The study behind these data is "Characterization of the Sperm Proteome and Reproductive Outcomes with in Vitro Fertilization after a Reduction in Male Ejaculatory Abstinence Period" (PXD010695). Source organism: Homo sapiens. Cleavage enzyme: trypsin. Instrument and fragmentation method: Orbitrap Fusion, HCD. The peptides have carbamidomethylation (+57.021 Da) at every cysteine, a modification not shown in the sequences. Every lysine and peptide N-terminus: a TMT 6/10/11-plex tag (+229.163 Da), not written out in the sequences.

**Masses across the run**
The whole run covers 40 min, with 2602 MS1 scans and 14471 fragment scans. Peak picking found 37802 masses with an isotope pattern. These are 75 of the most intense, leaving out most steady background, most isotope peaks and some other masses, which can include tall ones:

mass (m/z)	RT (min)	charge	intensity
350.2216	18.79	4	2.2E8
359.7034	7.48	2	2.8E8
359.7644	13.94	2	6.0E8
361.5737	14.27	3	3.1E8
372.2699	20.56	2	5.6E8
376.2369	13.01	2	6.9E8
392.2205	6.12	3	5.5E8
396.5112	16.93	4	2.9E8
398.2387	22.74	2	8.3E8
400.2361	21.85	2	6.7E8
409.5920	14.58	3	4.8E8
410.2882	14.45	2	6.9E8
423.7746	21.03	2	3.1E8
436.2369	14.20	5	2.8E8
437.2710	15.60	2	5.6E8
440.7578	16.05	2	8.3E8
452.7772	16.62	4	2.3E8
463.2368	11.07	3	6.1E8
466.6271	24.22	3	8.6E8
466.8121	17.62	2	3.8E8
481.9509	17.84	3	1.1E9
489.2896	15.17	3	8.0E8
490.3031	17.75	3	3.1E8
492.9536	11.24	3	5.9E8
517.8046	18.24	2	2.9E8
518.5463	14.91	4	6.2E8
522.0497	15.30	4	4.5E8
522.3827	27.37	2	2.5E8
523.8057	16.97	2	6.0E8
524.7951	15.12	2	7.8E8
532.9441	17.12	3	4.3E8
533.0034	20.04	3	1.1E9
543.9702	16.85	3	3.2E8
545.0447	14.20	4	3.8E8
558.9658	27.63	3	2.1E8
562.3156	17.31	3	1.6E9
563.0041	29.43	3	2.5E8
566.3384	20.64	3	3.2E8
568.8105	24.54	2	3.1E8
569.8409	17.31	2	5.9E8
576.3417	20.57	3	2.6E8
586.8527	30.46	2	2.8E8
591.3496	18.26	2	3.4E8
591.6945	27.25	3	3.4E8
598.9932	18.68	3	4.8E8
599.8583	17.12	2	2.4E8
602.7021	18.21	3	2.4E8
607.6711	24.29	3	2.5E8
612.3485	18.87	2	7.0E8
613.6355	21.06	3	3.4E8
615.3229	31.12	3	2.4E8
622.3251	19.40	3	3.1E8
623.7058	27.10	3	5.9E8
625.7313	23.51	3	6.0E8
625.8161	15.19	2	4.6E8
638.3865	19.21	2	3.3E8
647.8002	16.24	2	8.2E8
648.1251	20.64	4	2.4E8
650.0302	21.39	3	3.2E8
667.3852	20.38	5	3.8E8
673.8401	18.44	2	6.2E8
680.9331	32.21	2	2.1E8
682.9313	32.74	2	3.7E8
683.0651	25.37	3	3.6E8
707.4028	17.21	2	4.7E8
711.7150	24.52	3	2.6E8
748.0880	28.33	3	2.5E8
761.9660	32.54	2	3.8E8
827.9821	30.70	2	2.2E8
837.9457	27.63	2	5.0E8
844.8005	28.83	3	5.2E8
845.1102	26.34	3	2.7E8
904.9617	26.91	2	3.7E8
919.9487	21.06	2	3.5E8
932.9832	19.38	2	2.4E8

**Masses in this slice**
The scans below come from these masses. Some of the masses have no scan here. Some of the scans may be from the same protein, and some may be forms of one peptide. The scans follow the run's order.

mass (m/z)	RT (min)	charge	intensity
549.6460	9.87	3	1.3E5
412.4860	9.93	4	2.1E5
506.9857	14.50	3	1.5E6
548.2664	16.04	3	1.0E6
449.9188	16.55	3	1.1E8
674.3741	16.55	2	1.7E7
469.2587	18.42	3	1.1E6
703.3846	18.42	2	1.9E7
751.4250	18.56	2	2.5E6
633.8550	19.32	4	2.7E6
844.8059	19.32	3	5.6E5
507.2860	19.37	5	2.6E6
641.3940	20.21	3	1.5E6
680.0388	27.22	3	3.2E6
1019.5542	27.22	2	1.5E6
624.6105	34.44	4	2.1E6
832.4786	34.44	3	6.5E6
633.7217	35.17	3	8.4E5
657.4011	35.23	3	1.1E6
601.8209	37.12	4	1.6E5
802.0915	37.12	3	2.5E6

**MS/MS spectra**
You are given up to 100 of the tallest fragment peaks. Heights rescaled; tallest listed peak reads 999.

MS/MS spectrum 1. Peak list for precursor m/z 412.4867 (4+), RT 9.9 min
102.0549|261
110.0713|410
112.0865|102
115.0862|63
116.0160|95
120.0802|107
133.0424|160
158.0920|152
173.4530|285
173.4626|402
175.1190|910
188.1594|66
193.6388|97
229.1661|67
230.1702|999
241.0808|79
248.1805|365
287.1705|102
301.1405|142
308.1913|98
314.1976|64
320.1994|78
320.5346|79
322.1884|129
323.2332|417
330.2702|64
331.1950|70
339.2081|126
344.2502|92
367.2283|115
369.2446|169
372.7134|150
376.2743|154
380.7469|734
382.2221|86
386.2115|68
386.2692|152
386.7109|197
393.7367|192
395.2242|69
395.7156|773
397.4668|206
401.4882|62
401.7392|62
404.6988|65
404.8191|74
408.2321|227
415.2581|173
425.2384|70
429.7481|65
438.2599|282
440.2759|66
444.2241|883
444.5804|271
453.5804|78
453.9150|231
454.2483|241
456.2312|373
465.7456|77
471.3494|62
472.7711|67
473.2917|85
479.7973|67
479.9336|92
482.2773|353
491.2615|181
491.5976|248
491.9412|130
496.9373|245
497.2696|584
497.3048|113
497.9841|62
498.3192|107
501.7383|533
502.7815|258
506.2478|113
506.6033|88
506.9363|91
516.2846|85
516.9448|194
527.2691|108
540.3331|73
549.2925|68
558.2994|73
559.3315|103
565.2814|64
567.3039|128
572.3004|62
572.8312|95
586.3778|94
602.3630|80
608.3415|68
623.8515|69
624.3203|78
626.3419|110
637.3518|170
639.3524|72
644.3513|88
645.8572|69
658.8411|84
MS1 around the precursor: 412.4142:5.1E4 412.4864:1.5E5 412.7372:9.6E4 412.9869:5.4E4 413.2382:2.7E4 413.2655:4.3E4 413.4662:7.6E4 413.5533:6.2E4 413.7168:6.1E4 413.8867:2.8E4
Peak assignments:
imm(E): 102.0549
imm(R-NH3): 112.0865
y1-NH3: 158.0920
y1: 175.1190
b1++: 193.6388
cleaved tag: 230.1702
b3++: 322.1884
y3++: 323.2332
y4++: 380.7469
b1: 386.2692
b4++: 386.7109
p-NH3++++: 408.2321
y5-NH3++: 429.7481
y5++: 438.2599
b5++: 444.2241
b7+++: 453.9150
b7+++ isotope: 454.2483
b2-NH3: 497.3048
b6++: 501.7383
y6++: 502.7815
y7-H2O++: 558.2994
y7++: 567.3039
internal-DKL: 586.3778
b3-NH3: 626.3419
Rank 1: RQEEN(+0.98)DKLR
Estimated confidence: firm
Source protein: Spectrin alpha chain, non-erythrocytic 1 (SPTAN1, Q13813)

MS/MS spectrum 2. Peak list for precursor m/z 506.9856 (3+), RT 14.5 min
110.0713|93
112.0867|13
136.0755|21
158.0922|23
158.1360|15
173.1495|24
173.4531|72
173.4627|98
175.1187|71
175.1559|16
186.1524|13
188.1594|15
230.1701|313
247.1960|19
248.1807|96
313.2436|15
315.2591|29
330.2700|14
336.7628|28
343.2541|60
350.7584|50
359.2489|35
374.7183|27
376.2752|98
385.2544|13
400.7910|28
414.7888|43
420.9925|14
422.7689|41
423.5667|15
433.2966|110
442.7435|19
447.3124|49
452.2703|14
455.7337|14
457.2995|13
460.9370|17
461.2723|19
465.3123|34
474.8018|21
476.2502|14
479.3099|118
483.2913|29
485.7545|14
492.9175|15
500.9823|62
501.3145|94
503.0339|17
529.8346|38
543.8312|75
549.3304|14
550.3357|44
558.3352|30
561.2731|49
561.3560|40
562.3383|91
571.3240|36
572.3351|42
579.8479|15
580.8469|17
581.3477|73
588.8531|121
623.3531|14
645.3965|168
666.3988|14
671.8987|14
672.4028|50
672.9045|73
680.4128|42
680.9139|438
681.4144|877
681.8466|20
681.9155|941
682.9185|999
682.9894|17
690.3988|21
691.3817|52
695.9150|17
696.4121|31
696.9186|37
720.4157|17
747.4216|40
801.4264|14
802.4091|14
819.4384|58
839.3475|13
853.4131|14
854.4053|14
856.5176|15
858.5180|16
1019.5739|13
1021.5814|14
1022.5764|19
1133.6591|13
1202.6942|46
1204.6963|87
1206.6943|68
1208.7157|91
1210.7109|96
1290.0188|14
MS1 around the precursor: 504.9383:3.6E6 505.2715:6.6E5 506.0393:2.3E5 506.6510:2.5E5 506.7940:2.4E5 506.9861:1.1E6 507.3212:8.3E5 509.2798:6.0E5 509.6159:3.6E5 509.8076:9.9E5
Peak assignments:
cleaved tag: 230.1701
a1: 315.2591
b1: 343.2541
b2++: 350.7584
y1-NH3: 359.2489
y1: 376.2752
b3++: 414.7888
y2: 433.2966
b4++: 479.3099
p-H2O+++: 500.9823
p-NH3+++: 501.3145
b5++: 543.8312
y3: 562.3383
y6-H2O++: 579.8479
y6++: 588.8531
y4: 691.3817
y5-H2O: 801.4264
y5-NH3: 802.4091
y5: 819.4384
Rank 1: LKQEEGK
Estimated confidence: firm
Source protein: EF-hand domain-containing family member C2 (EFHC2, Q5JST6)

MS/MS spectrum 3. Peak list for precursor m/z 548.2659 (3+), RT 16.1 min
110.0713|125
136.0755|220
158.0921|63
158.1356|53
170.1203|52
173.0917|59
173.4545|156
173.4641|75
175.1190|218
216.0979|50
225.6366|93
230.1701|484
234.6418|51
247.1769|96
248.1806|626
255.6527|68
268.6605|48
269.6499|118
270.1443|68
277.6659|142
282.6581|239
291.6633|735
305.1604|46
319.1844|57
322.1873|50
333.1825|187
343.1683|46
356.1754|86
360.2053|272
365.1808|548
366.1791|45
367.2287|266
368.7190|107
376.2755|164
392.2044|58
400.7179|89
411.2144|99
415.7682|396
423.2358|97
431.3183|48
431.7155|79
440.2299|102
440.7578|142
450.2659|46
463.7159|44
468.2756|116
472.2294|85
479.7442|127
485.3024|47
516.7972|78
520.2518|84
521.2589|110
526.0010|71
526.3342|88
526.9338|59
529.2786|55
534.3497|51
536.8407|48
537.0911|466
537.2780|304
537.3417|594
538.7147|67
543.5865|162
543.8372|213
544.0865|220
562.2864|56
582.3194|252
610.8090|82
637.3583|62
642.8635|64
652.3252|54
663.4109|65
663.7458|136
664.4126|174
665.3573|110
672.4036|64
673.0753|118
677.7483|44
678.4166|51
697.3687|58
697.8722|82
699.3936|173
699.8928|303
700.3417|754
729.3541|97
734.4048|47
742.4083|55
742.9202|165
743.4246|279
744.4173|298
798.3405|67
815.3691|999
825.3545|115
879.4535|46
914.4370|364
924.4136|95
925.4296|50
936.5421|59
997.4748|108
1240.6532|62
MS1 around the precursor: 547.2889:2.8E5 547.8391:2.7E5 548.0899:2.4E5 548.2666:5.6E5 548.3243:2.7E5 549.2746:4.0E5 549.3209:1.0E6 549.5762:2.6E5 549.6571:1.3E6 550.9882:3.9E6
Peak assignments:
imm(H): 110.0713
imm(Y): 136.0755
y1-NH3: 158.0921
y1: 175.1190
b2-H2O++: 225.6366
cleaved tag: 230.1701
b2++: 234.6418
b3-H2O++: 282.6581
b3++: 291.6633
y2-NH3: 305.1604
y2: 322.1873
b4-H2O++: 356.1754
b4++: 365.1808
b1: 367.2287
y3: 423.2358
b2-H2O: 450.2659
b6-NH3++: 463.7159
b2: 468.2756
b6++: 472.2294
y4-NH3: 520.2518
p-CH4SO+++: 526.9338
y4: 537.2780
b3: 582.3194
b4-CH4SO: 665.3573
y5: 700.3417
b4: 729.3541
y6-NH3: 798.3405
y6: 815.3691
b6-CH4SO: 879.4535
y7: 914.4370
y8-CH4SO: 997.4748
Rank 1: HTNM(+15.99)VDYNTFR
Estimated confidence: firm
Source protein: EF-hand domain-containing family member C2 (EFHC2, Q5JST6)

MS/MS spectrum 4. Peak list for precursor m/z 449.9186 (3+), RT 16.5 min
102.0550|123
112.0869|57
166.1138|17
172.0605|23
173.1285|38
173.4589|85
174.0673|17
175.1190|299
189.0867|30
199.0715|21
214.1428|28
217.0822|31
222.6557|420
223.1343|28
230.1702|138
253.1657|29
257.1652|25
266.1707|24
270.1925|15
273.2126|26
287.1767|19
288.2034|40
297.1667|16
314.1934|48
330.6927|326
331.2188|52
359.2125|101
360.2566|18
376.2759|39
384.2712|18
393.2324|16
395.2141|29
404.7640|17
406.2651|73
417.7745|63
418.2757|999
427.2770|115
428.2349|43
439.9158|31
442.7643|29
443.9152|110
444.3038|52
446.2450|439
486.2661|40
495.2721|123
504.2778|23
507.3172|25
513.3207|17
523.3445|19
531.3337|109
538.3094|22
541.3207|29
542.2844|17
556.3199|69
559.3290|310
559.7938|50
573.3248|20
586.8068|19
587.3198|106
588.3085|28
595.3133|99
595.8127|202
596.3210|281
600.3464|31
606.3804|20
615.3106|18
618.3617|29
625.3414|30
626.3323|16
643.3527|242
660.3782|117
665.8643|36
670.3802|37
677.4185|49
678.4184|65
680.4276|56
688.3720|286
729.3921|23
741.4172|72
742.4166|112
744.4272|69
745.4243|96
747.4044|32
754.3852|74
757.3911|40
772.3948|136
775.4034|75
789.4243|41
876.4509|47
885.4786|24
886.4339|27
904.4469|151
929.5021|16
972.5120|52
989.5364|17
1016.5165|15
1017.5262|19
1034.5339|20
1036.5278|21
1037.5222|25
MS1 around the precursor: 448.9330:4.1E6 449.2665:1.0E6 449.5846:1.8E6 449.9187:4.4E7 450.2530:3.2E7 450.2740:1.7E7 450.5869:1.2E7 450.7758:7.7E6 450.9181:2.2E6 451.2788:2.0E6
Peak assignments:
imm(E): 102.0550
imm(R-NH3): 112.0869
y2++: 166.1138
y1: 175.1190
internal-ES-CO: 189.0867
internal-ES-H2O: 199.0715
y3-NH3++: 214.1428
internal-ES: 217.0822
y3++: 222.6557
cleaved tag: 230.1702
internal-IR: 270.1925
y4++: 287.1767
y2-NH3: 314.1934
y5++: 330.6927
y2: 331.2188
b1: 359.2125
y6++: 395.2141
y3-NH3: 427.2770
b2-H2O: 428.2349
p-H2O+++: 443.9152
y3: 444.3038
b2: 446.2450
y8-H2O++: 486.2661
y8++: 495.2721
a3: 531.3337
b3-H2O: 541.3207
y4-NH3: 556.3199
b3: 559.3290
b8++: 587.3198
y5-NH3: 643.3527
y5: 660.3782
b4: 688.3720
a5: 747.4044
b5-H2O: 757.3911
y6-NH3: 772.3948
b5: 775.4034
y6: 789.4243
a6: 876.4509
y7-NH3: 885.4786
b6-H2O: 886.4339
b6: 904.4469
y8-NH3: 972.5120
y8: 989.5364
b7: 1017.5262
Rank 1: ESIESEIRR
Estimated confidence: firm
Source protein: Transitional endoplasmic reticulum ATPase (VCP, P55072)

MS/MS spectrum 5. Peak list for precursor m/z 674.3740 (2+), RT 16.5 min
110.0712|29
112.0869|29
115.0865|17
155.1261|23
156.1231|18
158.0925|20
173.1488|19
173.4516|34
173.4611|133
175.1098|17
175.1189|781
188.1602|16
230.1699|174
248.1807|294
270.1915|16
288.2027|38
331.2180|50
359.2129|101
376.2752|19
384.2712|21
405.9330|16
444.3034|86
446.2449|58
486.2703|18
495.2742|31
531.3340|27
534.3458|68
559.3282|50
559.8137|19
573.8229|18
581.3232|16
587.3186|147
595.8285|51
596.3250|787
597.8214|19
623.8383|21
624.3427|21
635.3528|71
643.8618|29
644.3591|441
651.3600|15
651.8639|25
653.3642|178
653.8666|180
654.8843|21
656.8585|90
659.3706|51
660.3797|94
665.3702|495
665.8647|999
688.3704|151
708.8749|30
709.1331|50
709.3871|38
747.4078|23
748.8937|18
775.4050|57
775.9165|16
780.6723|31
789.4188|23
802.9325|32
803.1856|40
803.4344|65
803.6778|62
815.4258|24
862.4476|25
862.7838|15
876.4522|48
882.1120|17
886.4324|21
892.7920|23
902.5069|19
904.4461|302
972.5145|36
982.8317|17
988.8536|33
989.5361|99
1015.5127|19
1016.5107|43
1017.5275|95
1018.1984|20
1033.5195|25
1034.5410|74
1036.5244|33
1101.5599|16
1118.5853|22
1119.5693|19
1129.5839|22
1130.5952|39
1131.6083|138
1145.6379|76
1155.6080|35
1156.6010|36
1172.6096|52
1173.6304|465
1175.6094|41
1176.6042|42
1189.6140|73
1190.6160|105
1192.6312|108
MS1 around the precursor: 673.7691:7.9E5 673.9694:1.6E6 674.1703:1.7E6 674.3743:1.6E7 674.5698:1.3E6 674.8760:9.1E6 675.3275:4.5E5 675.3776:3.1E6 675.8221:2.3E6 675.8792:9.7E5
The same neutral mass as scan 4, at another charge and at about the same time. Shared peaks include scan 4's b8++, y1, y2, y3, y5, y6, y8 and y8++.
Peak assignments:
imm(R-NH3): 112.0869
y1-NH3: 158.0925
y1: 175.1189
cleaved tag: 230.1699
internal-IR: 270.1915
y2: 331.2180
b1: 359.2129
y3: 444.3034
b2: 446.2449
y8-H2O++: 486.2703
y8++: 495.2742
a3: 531.3340
b3: 559.3282
b8++: 587.3186
y5: 660.3797
p-H2O++: 665.3702
p-NH3++: 665.8647
b4: 688.3704
a5: 747.4078
b5: 775.4050
y6: 789.4188
a6: 876.4522
b6-H2O: 886.4324
y7: 902.5069
b6: 904.4461
y8-NH3: 972.5145
y8: 989.5361
b7: 1017.5275
a8: 1145.6379
b8-NH3: 1156.6010
b8: 1173.6304
Rank 1: ESIESEIRR
Estimated confidence: firm
Source protein: Transitional endoplasmic reticulum ATPase (VCP, P55072)

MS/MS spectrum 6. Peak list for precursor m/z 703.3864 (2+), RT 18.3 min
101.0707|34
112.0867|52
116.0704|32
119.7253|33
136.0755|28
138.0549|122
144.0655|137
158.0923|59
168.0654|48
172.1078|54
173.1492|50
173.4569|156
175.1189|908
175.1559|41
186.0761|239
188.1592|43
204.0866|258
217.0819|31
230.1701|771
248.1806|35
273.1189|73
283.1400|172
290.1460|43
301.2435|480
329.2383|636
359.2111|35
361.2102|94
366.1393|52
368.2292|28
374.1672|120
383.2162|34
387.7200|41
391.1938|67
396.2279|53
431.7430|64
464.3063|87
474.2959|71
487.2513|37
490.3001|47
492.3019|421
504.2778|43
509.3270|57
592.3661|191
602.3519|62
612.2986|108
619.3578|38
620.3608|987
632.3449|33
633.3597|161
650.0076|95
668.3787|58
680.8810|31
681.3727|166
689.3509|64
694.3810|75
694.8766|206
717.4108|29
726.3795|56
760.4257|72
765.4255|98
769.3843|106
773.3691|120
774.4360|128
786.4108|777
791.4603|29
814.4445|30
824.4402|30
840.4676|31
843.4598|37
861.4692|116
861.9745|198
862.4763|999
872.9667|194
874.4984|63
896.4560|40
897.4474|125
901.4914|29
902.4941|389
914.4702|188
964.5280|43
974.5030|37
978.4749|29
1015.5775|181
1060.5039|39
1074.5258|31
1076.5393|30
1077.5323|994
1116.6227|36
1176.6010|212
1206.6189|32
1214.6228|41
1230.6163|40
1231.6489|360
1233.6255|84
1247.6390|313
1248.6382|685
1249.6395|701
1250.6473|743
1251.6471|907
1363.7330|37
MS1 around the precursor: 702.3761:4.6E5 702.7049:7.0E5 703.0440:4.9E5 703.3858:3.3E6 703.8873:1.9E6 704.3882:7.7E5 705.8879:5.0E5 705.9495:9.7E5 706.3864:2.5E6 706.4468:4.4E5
Peak assignments:
imm(Q): 101.0707
imm(R-NH3): 112.0867
imm(Y): 136.0755
y1-NH3: 158.0923
y1: 175.1189
internal-TD: 217.0819
cleaved tag: 230.1701
y2-NH3: 273.1189
internal-QPG: 283.1400
y2: 290.1460
a1: 301.2435
b1: 329.2383
y3-NH3: 374.1672
y3: 391.1938
a2: 464.3063
b2-H2O: 474.2959
y4-NH3: 487.2513
b2: 492.3019
y4: 504.2778
a3: 592.3661
b3-H2O: 602.3519
internal-PGQITD: 612.2986
b3: 620.3608
y6: 689.3509
p-H2O++: 694.3810
p-NH3++: 694.8766
b4: 717.4108
y7-NH3: 769.3843
b5: 774.4360
y7: 786.4108
a6: 874.4984
y8-H2O: 896.4560
y8-NH3: 897.4474
b6: 902.4941
y8: 914.4702
b7: 1015.5775
y9-NH3: 1060.5039
y9: 1077.5323
b8: 1116.6227
b9-NH3: 1214.6228
b9: 1231.6489
Rank 1: VYQPGQITDR
Estimated confidence: firm
Source protein: EF-hand domain-containing family member C2 (EFHC2, Q5JST6)

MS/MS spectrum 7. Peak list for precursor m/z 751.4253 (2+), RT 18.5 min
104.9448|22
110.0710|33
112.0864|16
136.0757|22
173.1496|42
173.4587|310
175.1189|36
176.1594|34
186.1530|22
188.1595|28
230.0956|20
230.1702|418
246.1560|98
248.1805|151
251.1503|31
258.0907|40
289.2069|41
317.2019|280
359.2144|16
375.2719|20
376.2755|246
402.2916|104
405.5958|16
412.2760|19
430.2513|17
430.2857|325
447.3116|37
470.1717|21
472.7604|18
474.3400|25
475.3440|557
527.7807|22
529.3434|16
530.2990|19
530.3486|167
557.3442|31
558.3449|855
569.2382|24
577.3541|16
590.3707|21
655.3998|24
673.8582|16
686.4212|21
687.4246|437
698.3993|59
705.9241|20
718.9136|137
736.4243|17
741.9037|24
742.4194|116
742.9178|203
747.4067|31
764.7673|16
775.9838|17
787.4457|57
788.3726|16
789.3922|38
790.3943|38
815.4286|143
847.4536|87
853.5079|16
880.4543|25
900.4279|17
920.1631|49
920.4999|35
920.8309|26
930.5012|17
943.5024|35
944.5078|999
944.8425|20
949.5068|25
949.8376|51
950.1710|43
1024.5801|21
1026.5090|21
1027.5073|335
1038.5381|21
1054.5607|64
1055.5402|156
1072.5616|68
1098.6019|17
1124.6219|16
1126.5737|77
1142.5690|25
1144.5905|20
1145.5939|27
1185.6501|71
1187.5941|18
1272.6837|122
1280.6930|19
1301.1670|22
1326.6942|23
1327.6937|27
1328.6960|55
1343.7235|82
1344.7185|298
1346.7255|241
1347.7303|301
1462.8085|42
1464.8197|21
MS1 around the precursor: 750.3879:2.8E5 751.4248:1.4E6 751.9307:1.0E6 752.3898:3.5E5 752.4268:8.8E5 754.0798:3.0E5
Peak assignments:
internal-PC-CO: 230.0956
cleaved tag: 230.1702
internal-PC: 258.0907
a1: 289.2069
b1: 317.2019
y1: 376.2755
a2: 402.2916
b2-H2O: 412.2760
b2: 430.2857
internal-PCPD: 470.1717
y6++: 472.7604
y2: 475.3440
y7-H2O++: 527.7807
a3: 530.3486
b3: 558.3449
internal-PCPDV: 569.2382
y3: 590.3707
b4: 655.3998
y4: 687.4246
p-H2O++: 742.4194
p-NH3++: 742.9178
b5: 815.4286
y5: 847.4536
y6: 944.5078
b7: 1027.5073
y7-H2O: 1054.5607
y7-NH3: 1055.5402
y7: 1072.5616
b8: 1126.5737
y8: 1185.6501
Rank 1: SIQPCPDVK
Estimated confidence: firm
Source protein: Transitional endoplasmic reticulum ATPase (VCP, P55072)

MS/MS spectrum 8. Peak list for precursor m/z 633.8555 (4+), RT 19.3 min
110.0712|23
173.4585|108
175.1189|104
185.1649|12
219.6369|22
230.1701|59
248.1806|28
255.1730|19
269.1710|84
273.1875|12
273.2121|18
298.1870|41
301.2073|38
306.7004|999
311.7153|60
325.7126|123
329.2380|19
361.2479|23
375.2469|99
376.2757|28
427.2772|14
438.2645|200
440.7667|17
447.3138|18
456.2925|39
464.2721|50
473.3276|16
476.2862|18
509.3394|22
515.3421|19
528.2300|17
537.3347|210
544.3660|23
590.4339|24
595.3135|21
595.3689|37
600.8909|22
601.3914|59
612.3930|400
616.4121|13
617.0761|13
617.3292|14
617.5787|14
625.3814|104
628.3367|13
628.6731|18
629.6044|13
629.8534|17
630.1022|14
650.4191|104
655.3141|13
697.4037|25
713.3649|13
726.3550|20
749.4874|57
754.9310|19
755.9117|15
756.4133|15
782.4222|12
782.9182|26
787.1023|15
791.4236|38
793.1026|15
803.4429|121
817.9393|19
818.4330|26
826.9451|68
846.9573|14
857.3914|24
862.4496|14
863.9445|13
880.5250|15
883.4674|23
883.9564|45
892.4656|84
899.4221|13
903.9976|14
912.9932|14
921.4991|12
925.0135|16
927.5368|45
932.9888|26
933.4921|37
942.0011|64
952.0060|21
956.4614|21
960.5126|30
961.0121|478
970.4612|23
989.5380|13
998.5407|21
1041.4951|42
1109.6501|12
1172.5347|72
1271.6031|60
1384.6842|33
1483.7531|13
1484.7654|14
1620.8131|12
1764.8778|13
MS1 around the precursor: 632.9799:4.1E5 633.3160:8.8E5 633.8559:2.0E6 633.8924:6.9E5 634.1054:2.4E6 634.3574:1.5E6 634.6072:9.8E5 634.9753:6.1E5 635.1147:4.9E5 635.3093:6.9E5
Peak assignments:
imm(H): 110.0712
y1: 175.1189
b2++: 219.6369
cleaved tag: 230.1701
b3++: 269.1710
a1: 273.2121
y5-NH3++: 298.1870
b1: 301.2073
y5++: 306.7004
b4++: 325.7126
b5++: 375.2469
y3-NH3: 427.2772
b2: 438.2645
b6++: 440.7667
y8++: 464.2721
b7++: 476.2862
a3: 509.3394
y4: 515.3421
internal-PN(+0.98)SID: 528.2300
b3: 537.3347
y16+++: 595.3135
y5-NH3: 595.3689
y5: 612.3930
y17+++: 628.3367
y17+++ isotope: 628.6731
p-NH3++++: 629.6044
p-NH3++++ isotope: 629.8534
p-NH3++++ 2nd isotope: 630.1022
b4: 650.4191
b11++: 697.4037
b5: 749.4874
y13++: 755.9117
y13++ isotope: 756.4133
y14-H2O++: 782.4222
y14-NH3++: 782.9182
y14++: 791.4236
b13++: 803.4429
y15-H2O++: 817.9393
y15-NH3++: 818.4330
y15++: 826.9451
b14++: 846.9573
b6: 880.5250
y16-H2O++: 883.4674
y16-NH3++: 883.9564
y16++: 892.4656
y8: 927.5368
y17-H2O++: 932.9888
y17-NH3++: 933.4921
y17++: 942.0011
b16-H2O++: 952.0060
b16++: 961.0121
y18-H2O++: 989.5380
y18++: 998.5407
Rank 1: AHVIVMAATNRPN(+0.98)SIDPALRR
Estimated confidence: good
Source protein: Transitional endoplasmic reticulum ATPase (VCP, P55072)

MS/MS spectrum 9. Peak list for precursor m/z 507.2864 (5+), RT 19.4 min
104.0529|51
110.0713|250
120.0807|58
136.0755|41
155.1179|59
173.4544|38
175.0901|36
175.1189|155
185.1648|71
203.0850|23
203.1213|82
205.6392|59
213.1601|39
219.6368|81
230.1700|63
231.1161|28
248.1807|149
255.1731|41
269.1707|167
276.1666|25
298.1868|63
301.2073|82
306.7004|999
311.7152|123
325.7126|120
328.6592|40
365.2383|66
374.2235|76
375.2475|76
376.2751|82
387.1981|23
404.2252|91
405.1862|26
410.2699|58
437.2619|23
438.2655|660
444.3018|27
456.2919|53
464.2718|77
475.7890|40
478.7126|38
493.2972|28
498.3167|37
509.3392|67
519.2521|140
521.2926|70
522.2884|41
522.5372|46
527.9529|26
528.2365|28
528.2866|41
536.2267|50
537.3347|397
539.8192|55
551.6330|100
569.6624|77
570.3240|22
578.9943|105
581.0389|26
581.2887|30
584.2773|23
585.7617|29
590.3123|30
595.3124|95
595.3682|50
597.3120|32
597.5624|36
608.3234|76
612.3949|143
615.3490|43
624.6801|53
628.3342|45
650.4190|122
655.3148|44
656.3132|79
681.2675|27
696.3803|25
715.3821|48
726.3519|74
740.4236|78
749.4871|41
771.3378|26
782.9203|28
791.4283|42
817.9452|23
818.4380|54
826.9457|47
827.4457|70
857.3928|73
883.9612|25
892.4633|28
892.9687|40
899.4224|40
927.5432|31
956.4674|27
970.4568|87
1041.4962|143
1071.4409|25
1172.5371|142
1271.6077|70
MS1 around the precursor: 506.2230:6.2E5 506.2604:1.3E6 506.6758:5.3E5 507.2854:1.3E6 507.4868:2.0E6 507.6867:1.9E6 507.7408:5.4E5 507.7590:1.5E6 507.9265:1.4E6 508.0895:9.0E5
Same neutral mass as scan 8, at another charge and at about the same time. A modification may sit on another residue here, which would move the fragments between the two sites. Shared peaks include that scan's y5++, y8, y8++, y14++, y15++, y16++, y16+++ and y17+++.
Peak assignments:
imm(M): 104.0529
imm(H): 110.0713
internal-MA-CO: 175.0901
y1: 175.1189
internal-VI-CO: 185.1648
internal-MA: 203.0850
internal-VM-CO: 203.1213
internal-VI: 213.1601
b2++: 219.6368
cleaved tag: 230.1700
internal-VM: 231.1161
b3++: 269.1707
y5-NH3++: 298.1868
b1: 301.2073
y5++: 306.7004
b4++: 325.7126
b5++: 375.2475
a2: 410.2699
b2: 438.2655
y3: 444.3018
y8++: 464.2718
y4-NH3: 498.3167
a3: 509.3392
y9++: 521.2926
y14+++: 527.9529
y14+++ isotope: 528.2866
b3: 537.3347
y15+++: 551.6330
y16+++: 595.3124
y5-NH3: 595.3682
y5: 612.3949
y17+++: 628.3342
b4: 650.4190
y12-H2O++: 696.3803
b5: 749.4871
y14-NH3++: 782.9203
y14++: 791.4283
y15-H2O++: 817.9452
y15-NH3++: 818.4380
y15++: 826.9457
y15++ isotope: 827.4457
y16++: 892.4633
y16++ isotope: 892.9687
y8: 927.5432
Rank 1: AHVIVMAATN(+0.98)RPNSIDPALRR
Estimated confidence: tentative
Runners-up: AHVIVMAATNRPN(+0.98)SIDPALRR (speculative)
Source protein: Transitional endoplasmic reticulum ATPase (VCP, P55072)

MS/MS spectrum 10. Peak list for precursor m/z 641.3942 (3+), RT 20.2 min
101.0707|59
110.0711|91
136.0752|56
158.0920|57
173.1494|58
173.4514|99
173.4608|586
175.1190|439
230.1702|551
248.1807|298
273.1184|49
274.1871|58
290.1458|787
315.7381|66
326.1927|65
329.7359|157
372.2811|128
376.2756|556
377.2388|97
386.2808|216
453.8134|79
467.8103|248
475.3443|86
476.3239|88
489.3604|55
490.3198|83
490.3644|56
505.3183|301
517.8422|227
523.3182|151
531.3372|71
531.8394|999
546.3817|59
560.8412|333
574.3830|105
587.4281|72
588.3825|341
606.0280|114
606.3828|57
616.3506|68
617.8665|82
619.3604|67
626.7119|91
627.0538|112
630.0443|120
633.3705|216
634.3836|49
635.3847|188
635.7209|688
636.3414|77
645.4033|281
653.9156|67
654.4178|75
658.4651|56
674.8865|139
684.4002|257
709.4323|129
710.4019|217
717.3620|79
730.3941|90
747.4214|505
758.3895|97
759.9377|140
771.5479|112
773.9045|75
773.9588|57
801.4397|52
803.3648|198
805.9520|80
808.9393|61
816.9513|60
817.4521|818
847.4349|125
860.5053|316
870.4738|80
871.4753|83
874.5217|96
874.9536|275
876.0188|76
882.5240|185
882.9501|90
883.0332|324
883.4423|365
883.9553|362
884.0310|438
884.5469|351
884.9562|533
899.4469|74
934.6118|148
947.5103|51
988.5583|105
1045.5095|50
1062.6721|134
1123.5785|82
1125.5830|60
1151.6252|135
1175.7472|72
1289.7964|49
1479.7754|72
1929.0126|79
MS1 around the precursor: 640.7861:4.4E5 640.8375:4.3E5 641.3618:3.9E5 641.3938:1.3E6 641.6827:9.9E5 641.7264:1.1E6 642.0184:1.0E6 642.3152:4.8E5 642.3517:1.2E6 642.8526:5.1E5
Peak assignments:
imm(Q): 101.0707
imm(Y): 136.0752
cleaved tag: 230.1702
b2++: 329.7359
y1: 376.2756
b3++: 386.2808
b4++: 467.8103
y2: 505.3183
b5++: 531.8394
b1: 587.4281
b6++: 588.3825
y3-NH3: 616.3506
y3: 633.3705
p-H2O+++: 635.3847
p-NH3+++: 635.7209
b7++: 645.4033
b2: 658.4651
b8++: 709.4323
y4-NH3: 730.3941
y4: 747.4214
b3: 771.5479
b9++: 773.9588
y5: 860.5053
b4: 934.6118
y6: 988.5583
b5: 1062.6721
y7: 1151.6252
b6: 1175.7472
b7: 1289.7964
Rank 1: KAIYQLNQEK
Estimated confidence: firm
Source protein: Dynein regulatory complex protein 1 (DRC1, Q96MC2)

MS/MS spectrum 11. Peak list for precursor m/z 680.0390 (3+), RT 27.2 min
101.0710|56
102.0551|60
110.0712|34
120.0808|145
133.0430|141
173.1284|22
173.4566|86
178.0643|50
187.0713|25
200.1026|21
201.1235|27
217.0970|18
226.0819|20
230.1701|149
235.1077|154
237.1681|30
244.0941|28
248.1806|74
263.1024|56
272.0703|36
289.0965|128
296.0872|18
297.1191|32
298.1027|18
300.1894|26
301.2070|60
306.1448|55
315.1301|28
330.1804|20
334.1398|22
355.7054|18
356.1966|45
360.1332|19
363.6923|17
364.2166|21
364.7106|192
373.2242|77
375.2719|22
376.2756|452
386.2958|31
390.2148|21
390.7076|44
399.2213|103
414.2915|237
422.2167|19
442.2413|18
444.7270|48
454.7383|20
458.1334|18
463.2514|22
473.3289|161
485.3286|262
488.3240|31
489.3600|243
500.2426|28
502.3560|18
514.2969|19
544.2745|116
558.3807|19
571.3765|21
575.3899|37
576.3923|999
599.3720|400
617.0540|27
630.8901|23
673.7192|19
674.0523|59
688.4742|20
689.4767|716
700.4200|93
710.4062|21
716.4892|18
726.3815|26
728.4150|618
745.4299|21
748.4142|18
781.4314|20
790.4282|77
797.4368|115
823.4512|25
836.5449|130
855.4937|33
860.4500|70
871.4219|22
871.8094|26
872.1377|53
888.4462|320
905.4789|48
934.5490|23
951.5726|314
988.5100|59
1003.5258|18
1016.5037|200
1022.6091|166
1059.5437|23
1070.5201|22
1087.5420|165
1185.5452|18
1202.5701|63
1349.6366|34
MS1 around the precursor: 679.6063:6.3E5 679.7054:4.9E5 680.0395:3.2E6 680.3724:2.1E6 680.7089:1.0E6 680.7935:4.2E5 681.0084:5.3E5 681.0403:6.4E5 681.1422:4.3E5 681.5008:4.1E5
Peak assignments:
imm(Q): 101.0710
imm(E): 102.0551
imm(F): 120.0808
imm(C(cam)): 133.0430
internal-IS-CO: 173.1284
internal-AN(+0.98): 187.0713
internal-QA: 200.1026
internal-IS: 201.1235
internal-NE-H2O: 226.0819
cleaved tag: 230.1701
internal-N(+0.98)F-CO: 235.1077
internal-NE: 244.0941
internal-N(+0.98)F: 263.1024
internal-CQ: 289.0965
internal-ANE-H2O: 297.1191
b1: 301.2070
internal-ANE: 315.1301
internal-AN(+0.98)F: 334.1398
internal-CQA: 360.1332
y1: 376.2756
a2: 386.2958
b2: 414.2915
b3: 485.3286
y2: 489.3600
y3-H2O: 558.3807
a4: 571.3765
y3: 576.3923
b4: 599.3720
y4: 689.4767
a5: 700.4200
b5-H2O: 710.4062
b5: 728.4150
y5: 836.5449
y13-H2O++: 860.4500
b6-NH3: 871.4219
b6: 888.4462
y6-NH3: 934.5490
y6: 951.5726
a7: 988.5100
b7: 1016.5037
y7: 1022.6091
a8: 1059.5437
b8-NH3: 1070.5201
b8: 1087.5420
b9-NH3: 1185.5452
b9: 1202.5701
b10: 1349.6366
Rank 1: AIANECQAN(+0.98)FISIK
Estimated confidence: firm
Source protein: Transitional endoplasmic reticulum ATPase (VCP, P55072)

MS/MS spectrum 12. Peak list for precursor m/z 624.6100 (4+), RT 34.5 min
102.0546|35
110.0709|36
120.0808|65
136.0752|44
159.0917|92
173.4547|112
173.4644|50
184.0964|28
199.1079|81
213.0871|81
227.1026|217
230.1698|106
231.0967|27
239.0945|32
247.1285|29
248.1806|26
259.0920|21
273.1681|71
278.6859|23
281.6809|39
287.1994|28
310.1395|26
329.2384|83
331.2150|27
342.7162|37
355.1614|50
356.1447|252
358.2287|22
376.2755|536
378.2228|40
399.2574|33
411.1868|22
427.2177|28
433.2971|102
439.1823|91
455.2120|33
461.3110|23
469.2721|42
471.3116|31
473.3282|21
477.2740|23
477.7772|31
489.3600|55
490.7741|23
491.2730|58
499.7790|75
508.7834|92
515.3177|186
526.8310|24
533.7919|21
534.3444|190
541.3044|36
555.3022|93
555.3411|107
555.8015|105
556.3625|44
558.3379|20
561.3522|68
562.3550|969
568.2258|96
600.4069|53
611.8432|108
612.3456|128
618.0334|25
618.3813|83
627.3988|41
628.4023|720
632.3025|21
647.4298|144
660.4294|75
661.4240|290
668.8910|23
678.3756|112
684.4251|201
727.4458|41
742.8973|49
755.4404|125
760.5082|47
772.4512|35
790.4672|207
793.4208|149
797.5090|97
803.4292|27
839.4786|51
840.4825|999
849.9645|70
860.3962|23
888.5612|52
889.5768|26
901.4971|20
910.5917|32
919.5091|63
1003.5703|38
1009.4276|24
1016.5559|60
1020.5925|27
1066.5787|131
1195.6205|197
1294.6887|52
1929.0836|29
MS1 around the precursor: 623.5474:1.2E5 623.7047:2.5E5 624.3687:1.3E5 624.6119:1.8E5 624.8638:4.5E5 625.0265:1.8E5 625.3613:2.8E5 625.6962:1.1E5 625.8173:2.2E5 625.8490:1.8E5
Peak assignments:
imm(E): 102.0546
cleaved tag: 230.1698
b1: 329.2384
y1: 376.2755
y4++: 461.3110
y5++: 526.8310
y6++: 555.3411
b3: 556.3625
y8++: 678.3756
b4: 684.4251
y9++: 742.8973
y10++: 793.4208
b5: 797.5090
y11++: 849.9645
b6: 910.5917
Rank 1: VINQILTEMDGMSTKK
Estimated confidence: firm
Source protein: Transitional endoplasmic reticulum ATPase (VCP, P55072)

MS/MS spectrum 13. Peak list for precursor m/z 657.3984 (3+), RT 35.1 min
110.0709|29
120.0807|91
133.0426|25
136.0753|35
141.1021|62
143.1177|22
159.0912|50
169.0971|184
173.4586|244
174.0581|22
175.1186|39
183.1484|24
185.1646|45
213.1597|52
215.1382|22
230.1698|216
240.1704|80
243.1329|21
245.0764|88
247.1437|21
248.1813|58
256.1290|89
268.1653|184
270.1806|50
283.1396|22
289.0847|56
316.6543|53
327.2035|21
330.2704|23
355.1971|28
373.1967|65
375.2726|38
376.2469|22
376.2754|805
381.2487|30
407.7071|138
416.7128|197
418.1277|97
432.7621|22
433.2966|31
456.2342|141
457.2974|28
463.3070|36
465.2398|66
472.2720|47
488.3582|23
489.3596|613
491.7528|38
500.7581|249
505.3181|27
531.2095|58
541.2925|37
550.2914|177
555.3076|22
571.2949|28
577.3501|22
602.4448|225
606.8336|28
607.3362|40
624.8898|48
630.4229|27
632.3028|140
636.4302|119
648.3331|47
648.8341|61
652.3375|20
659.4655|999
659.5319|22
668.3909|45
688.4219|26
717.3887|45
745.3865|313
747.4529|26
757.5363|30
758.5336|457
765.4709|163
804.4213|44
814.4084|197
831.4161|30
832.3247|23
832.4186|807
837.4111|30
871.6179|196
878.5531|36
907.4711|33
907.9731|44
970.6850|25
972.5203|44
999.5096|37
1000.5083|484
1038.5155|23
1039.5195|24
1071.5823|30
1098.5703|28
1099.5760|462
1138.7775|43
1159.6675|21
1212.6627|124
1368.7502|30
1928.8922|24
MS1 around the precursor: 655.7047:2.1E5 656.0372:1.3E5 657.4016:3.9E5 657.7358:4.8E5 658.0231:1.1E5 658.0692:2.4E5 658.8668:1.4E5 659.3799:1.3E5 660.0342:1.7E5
Peak assignments:
imm(C(cam)): 133.0426
internal-PA-CO: 141.1021
internal-PA: 169.0971
internal-VI-CO: 185.1646
internal-VI: 213.1597
cleaved tag: 230.1698
internal-SPA: 256.1290
internal-PAV: 268.1653
internal-IVG: 270.1806
internal-SPAV: 355.1971
y1: 376.2754
internal-PAVI: 381.2487
b3: 472.2720
y2: 489.3596
y3: 602.4448
b4: 632.3028
y4: 659.4655
a5: 717.3887
b5: 745.3865
y5: 758.5336
a6: 804.4213
b6-H2O: 814.4084
b6: 832.4186
y6: 871.6179
y7: 970.6850
a8: 972.5203
b8: 1000.5083
a9: 1071.5823
b9: 1099.5760
y9: 1138.7775
b10: 1212.6627
b12: 1368.7502
Rank 1: AGNCLSPAVIVGLLK
Estimated confidence: firm
Source protein: D-3-phosphoglycerate dehydrogenase (PHGDH, O43175)

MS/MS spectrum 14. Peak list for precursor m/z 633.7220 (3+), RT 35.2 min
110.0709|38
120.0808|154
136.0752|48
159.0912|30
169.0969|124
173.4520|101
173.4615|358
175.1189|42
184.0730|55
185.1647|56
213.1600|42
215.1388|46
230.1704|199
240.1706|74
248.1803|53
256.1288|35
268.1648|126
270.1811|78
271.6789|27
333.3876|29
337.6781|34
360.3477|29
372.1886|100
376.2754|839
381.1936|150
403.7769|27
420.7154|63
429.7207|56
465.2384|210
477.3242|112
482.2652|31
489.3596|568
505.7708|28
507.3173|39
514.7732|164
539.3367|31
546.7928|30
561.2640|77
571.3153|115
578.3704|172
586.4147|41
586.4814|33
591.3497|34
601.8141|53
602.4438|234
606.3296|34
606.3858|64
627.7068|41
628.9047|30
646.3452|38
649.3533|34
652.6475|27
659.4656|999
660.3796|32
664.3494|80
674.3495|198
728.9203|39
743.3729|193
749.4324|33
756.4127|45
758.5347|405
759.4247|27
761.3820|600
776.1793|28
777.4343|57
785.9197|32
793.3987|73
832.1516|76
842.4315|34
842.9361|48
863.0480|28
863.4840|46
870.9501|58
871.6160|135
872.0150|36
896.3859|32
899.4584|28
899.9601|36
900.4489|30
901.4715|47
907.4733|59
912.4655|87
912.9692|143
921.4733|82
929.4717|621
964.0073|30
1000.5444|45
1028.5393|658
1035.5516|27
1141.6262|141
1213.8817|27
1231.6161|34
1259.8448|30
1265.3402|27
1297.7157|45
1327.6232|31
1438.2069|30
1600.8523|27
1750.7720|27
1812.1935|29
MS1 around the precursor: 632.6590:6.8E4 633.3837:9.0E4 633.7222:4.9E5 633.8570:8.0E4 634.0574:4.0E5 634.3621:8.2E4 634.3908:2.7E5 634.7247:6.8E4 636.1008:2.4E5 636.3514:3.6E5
Relative to scan 13, this peptide measures about 71.03 Da lighter. Recurring here: scan 13's y1, y2, y3, y4, y5 and y6. Shifted by that mass: that scan's b4 to 561.2640 (b3 here), b5 to 674.3495 (b4 here), b6 to 761.3820 (b5 here), b8 to 929.4717 (b7 here), b9 to 1028.5393 (b8 here).
Peak assignments:
internal-PA: 169.0969
internal-VI-CO: 185.1647
internal-VI: 213.1600
cleaved tag: 230.1704
internal-SPA: 256.1288
internal-PAV: 268.1648
internal-IVG: 270.1811
y1: 376.2754
y2: 489.3596
b3: 561.2640
y3: 602.4438
y4: 659.4656
b4: 674.3495
b5-H2O: 743.3729
y5: 758.5347
b5: 761.3820
y6: 871.6160
a7: 901.4715
b7: 929.4717
a8: 1000.5444
b8: 1028.5393
b9: 1141.6262
b11: 1297.7157
Rank 1: GNCLSPAVIVGLLK
Estimated confidence: firm
Source protein: D-3-phosphoglycerate dehydrogenase (PHGDH, O43175)

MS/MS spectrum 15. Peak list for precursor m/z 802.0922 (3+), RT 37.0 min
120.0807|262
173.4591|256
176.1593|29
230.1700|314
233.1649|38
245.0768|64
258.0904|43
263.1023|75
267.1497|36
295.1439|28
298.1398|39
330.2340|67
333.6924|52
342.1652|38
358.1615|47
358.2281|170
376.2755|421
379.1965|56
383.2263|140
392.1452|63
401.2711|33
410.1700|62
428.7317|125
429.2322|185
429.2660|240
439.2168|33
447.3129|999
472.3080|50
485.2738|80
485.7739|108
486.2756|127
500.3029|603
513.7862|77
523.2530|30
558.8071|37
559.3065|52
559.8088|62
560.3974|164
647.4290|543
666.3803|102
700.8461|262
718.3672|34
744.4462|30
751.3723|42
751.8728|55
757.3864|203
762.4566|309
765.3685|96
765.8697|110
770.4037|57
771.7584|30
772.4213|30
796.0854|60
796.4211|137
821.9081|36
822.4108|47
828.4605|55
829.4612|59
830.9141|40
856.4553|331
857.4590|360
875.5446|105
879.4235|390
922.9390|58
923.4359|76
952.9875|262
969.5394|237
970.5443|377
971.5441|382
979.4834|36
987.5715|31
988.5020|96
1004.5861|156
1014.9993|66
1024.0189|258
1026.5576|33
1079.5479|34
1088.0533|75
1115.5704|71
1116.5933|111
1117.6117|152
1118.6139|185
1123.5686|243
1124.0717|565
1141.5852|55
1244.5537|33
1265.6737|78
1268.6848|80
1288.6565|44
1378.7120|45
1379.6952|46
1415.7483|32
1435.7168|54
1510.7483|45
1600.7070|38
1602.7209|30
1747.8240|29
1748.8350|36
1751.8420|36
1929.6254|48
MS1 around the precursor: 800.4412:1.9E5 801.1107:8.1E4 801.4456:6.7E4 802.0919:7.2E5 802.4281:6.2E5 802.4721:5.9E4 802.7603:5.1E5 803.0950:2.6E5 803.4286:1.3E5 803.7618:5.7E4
Peak assignments:
imm(F): 120.0807
cleaved tag: 230.1700
internal-PC: 258.0904
internal-FD: 263.1023
internal-FF-CO: 267.1497
internal-FF: 295.1439
a1: 330.2340
b1: 358.2281
y1: 376.2755
a2: 401.2711
internal-FFD: 410.1700
internal-LDSI: 429.2322
b2: 429.2660
y2: 447.3129
a3: 472.3080
b3: 500.3029
y7++: 513.7862
internal-LFFD: 523.2530
y3: 560.3974
y4: 647.4290
y10++: 718.3672
y5-H2O: 744.4462
b5: 757.3864
y5: 762.4566
p-H2O+++: 796.0854
p-NH3+++: 796.4211
a6: 828.4605
a6 isotope: 829.4612
b6: 856.4553
b6 isotope: 857.4590
y6: 875.5446
y14++: 952.9875
b7: 969.5394
y15++: 988.5020
y16++: 1024.0189
y7: 1026.5576
y8: 1141.5852
y9: 1288.6565
b10: 1378.7120
y10: 1435.7168
Rank 1: QAAPCVLFFDELDSIAK, carrying a sodium ion in place of a proton (+21.982 Da) at an undetermined site
Estimated confidence: good
Source protein: Transitional endoplasmic reticulum ATPase (VCP, P55072)

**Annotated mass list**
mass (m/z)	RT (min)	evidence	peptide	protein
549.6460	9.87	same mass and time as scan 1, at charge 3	RQEEN(+0.98)DKLR	SPTAN1
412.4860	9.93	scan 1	RQEEN(+0.98)DKLR	SPTAN1
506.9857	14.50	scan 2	LKQEEGK	EFHC2
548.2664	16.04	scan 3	HTNM(+15.99)VDYNTFR	EFHC2
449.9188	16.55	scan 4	ESIESEIRR	VCP
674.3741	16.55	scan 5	ESIESEIRR	VCP
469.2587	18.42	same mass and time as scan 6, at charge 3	VYQPGQITDR	EFHC2
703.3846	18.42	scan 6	VYQPGQITDR	EFHC2
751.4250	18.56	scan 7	SIQPCPDVK	VCP
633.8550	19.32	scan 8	AHVIVMAATNRPN(+0.98)SIDPALRR	VCP
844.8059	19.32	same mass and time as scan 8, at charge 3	AHVIVMAATNRPN(+0.98)SIDPALRR	VCP
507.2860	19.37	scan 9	AHVIVMAATN(+0.98)RPNSIDPALRR (site uncertain)	VCP
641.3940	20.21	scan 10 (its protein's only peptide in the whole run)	KAIYQLNQEK	DRC1 (rests on one peptide)
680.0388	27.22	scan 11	AIANECQAN(+0.98)FISIK	VCP
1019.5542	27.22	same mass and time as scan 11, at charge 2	AIANECQAN(+0.98)FISIK	VCP
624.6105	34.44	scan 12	VINQILTEMDGMSTKK	VCP
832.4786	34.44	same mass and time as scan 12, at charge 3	VINQILTEMDGMSTKK	VCP
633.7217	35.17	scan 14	GNCLSPAVIVGLLK	PHGDH
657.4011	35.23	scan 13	AGNCLSPAVIVGLLK	PHGDH
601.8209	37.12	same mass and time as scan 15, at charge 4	QAAPCVLFFDELDSIAK + a sodium ion in place of a proton (+21.982 Da) (site open)	VCP
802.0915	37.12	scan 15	QAAPCVLFFDELDSIAK and a sodium ion in place of a proton (+21.982 Da), position not fixed by the fragments	VCP

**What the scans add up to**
- Scans 2, 3 and 6: 3 peptides of EF-hand domain-containing family member C2 (EFHC2, Q5JST6). These scans cover residues 292-301, 553-559 and 574-584 of its 749 residues.
- Scans 4, 5, 7, 8, 9, 11, 12 and 15: 6 peptides of Transitional endoplasmic reticulum ATPase (VCP, P55072). These scans cover residues 101-109, 339-359, 530-543, 568-584, 600-615 and 701-709 of its 806 residues.
- Scans 13 and 14: 2 peptides of D-3-phosphoglycerate dehydrogenase (PHGDH, O43175). These scans cover residues 366-380 of its 533 residues.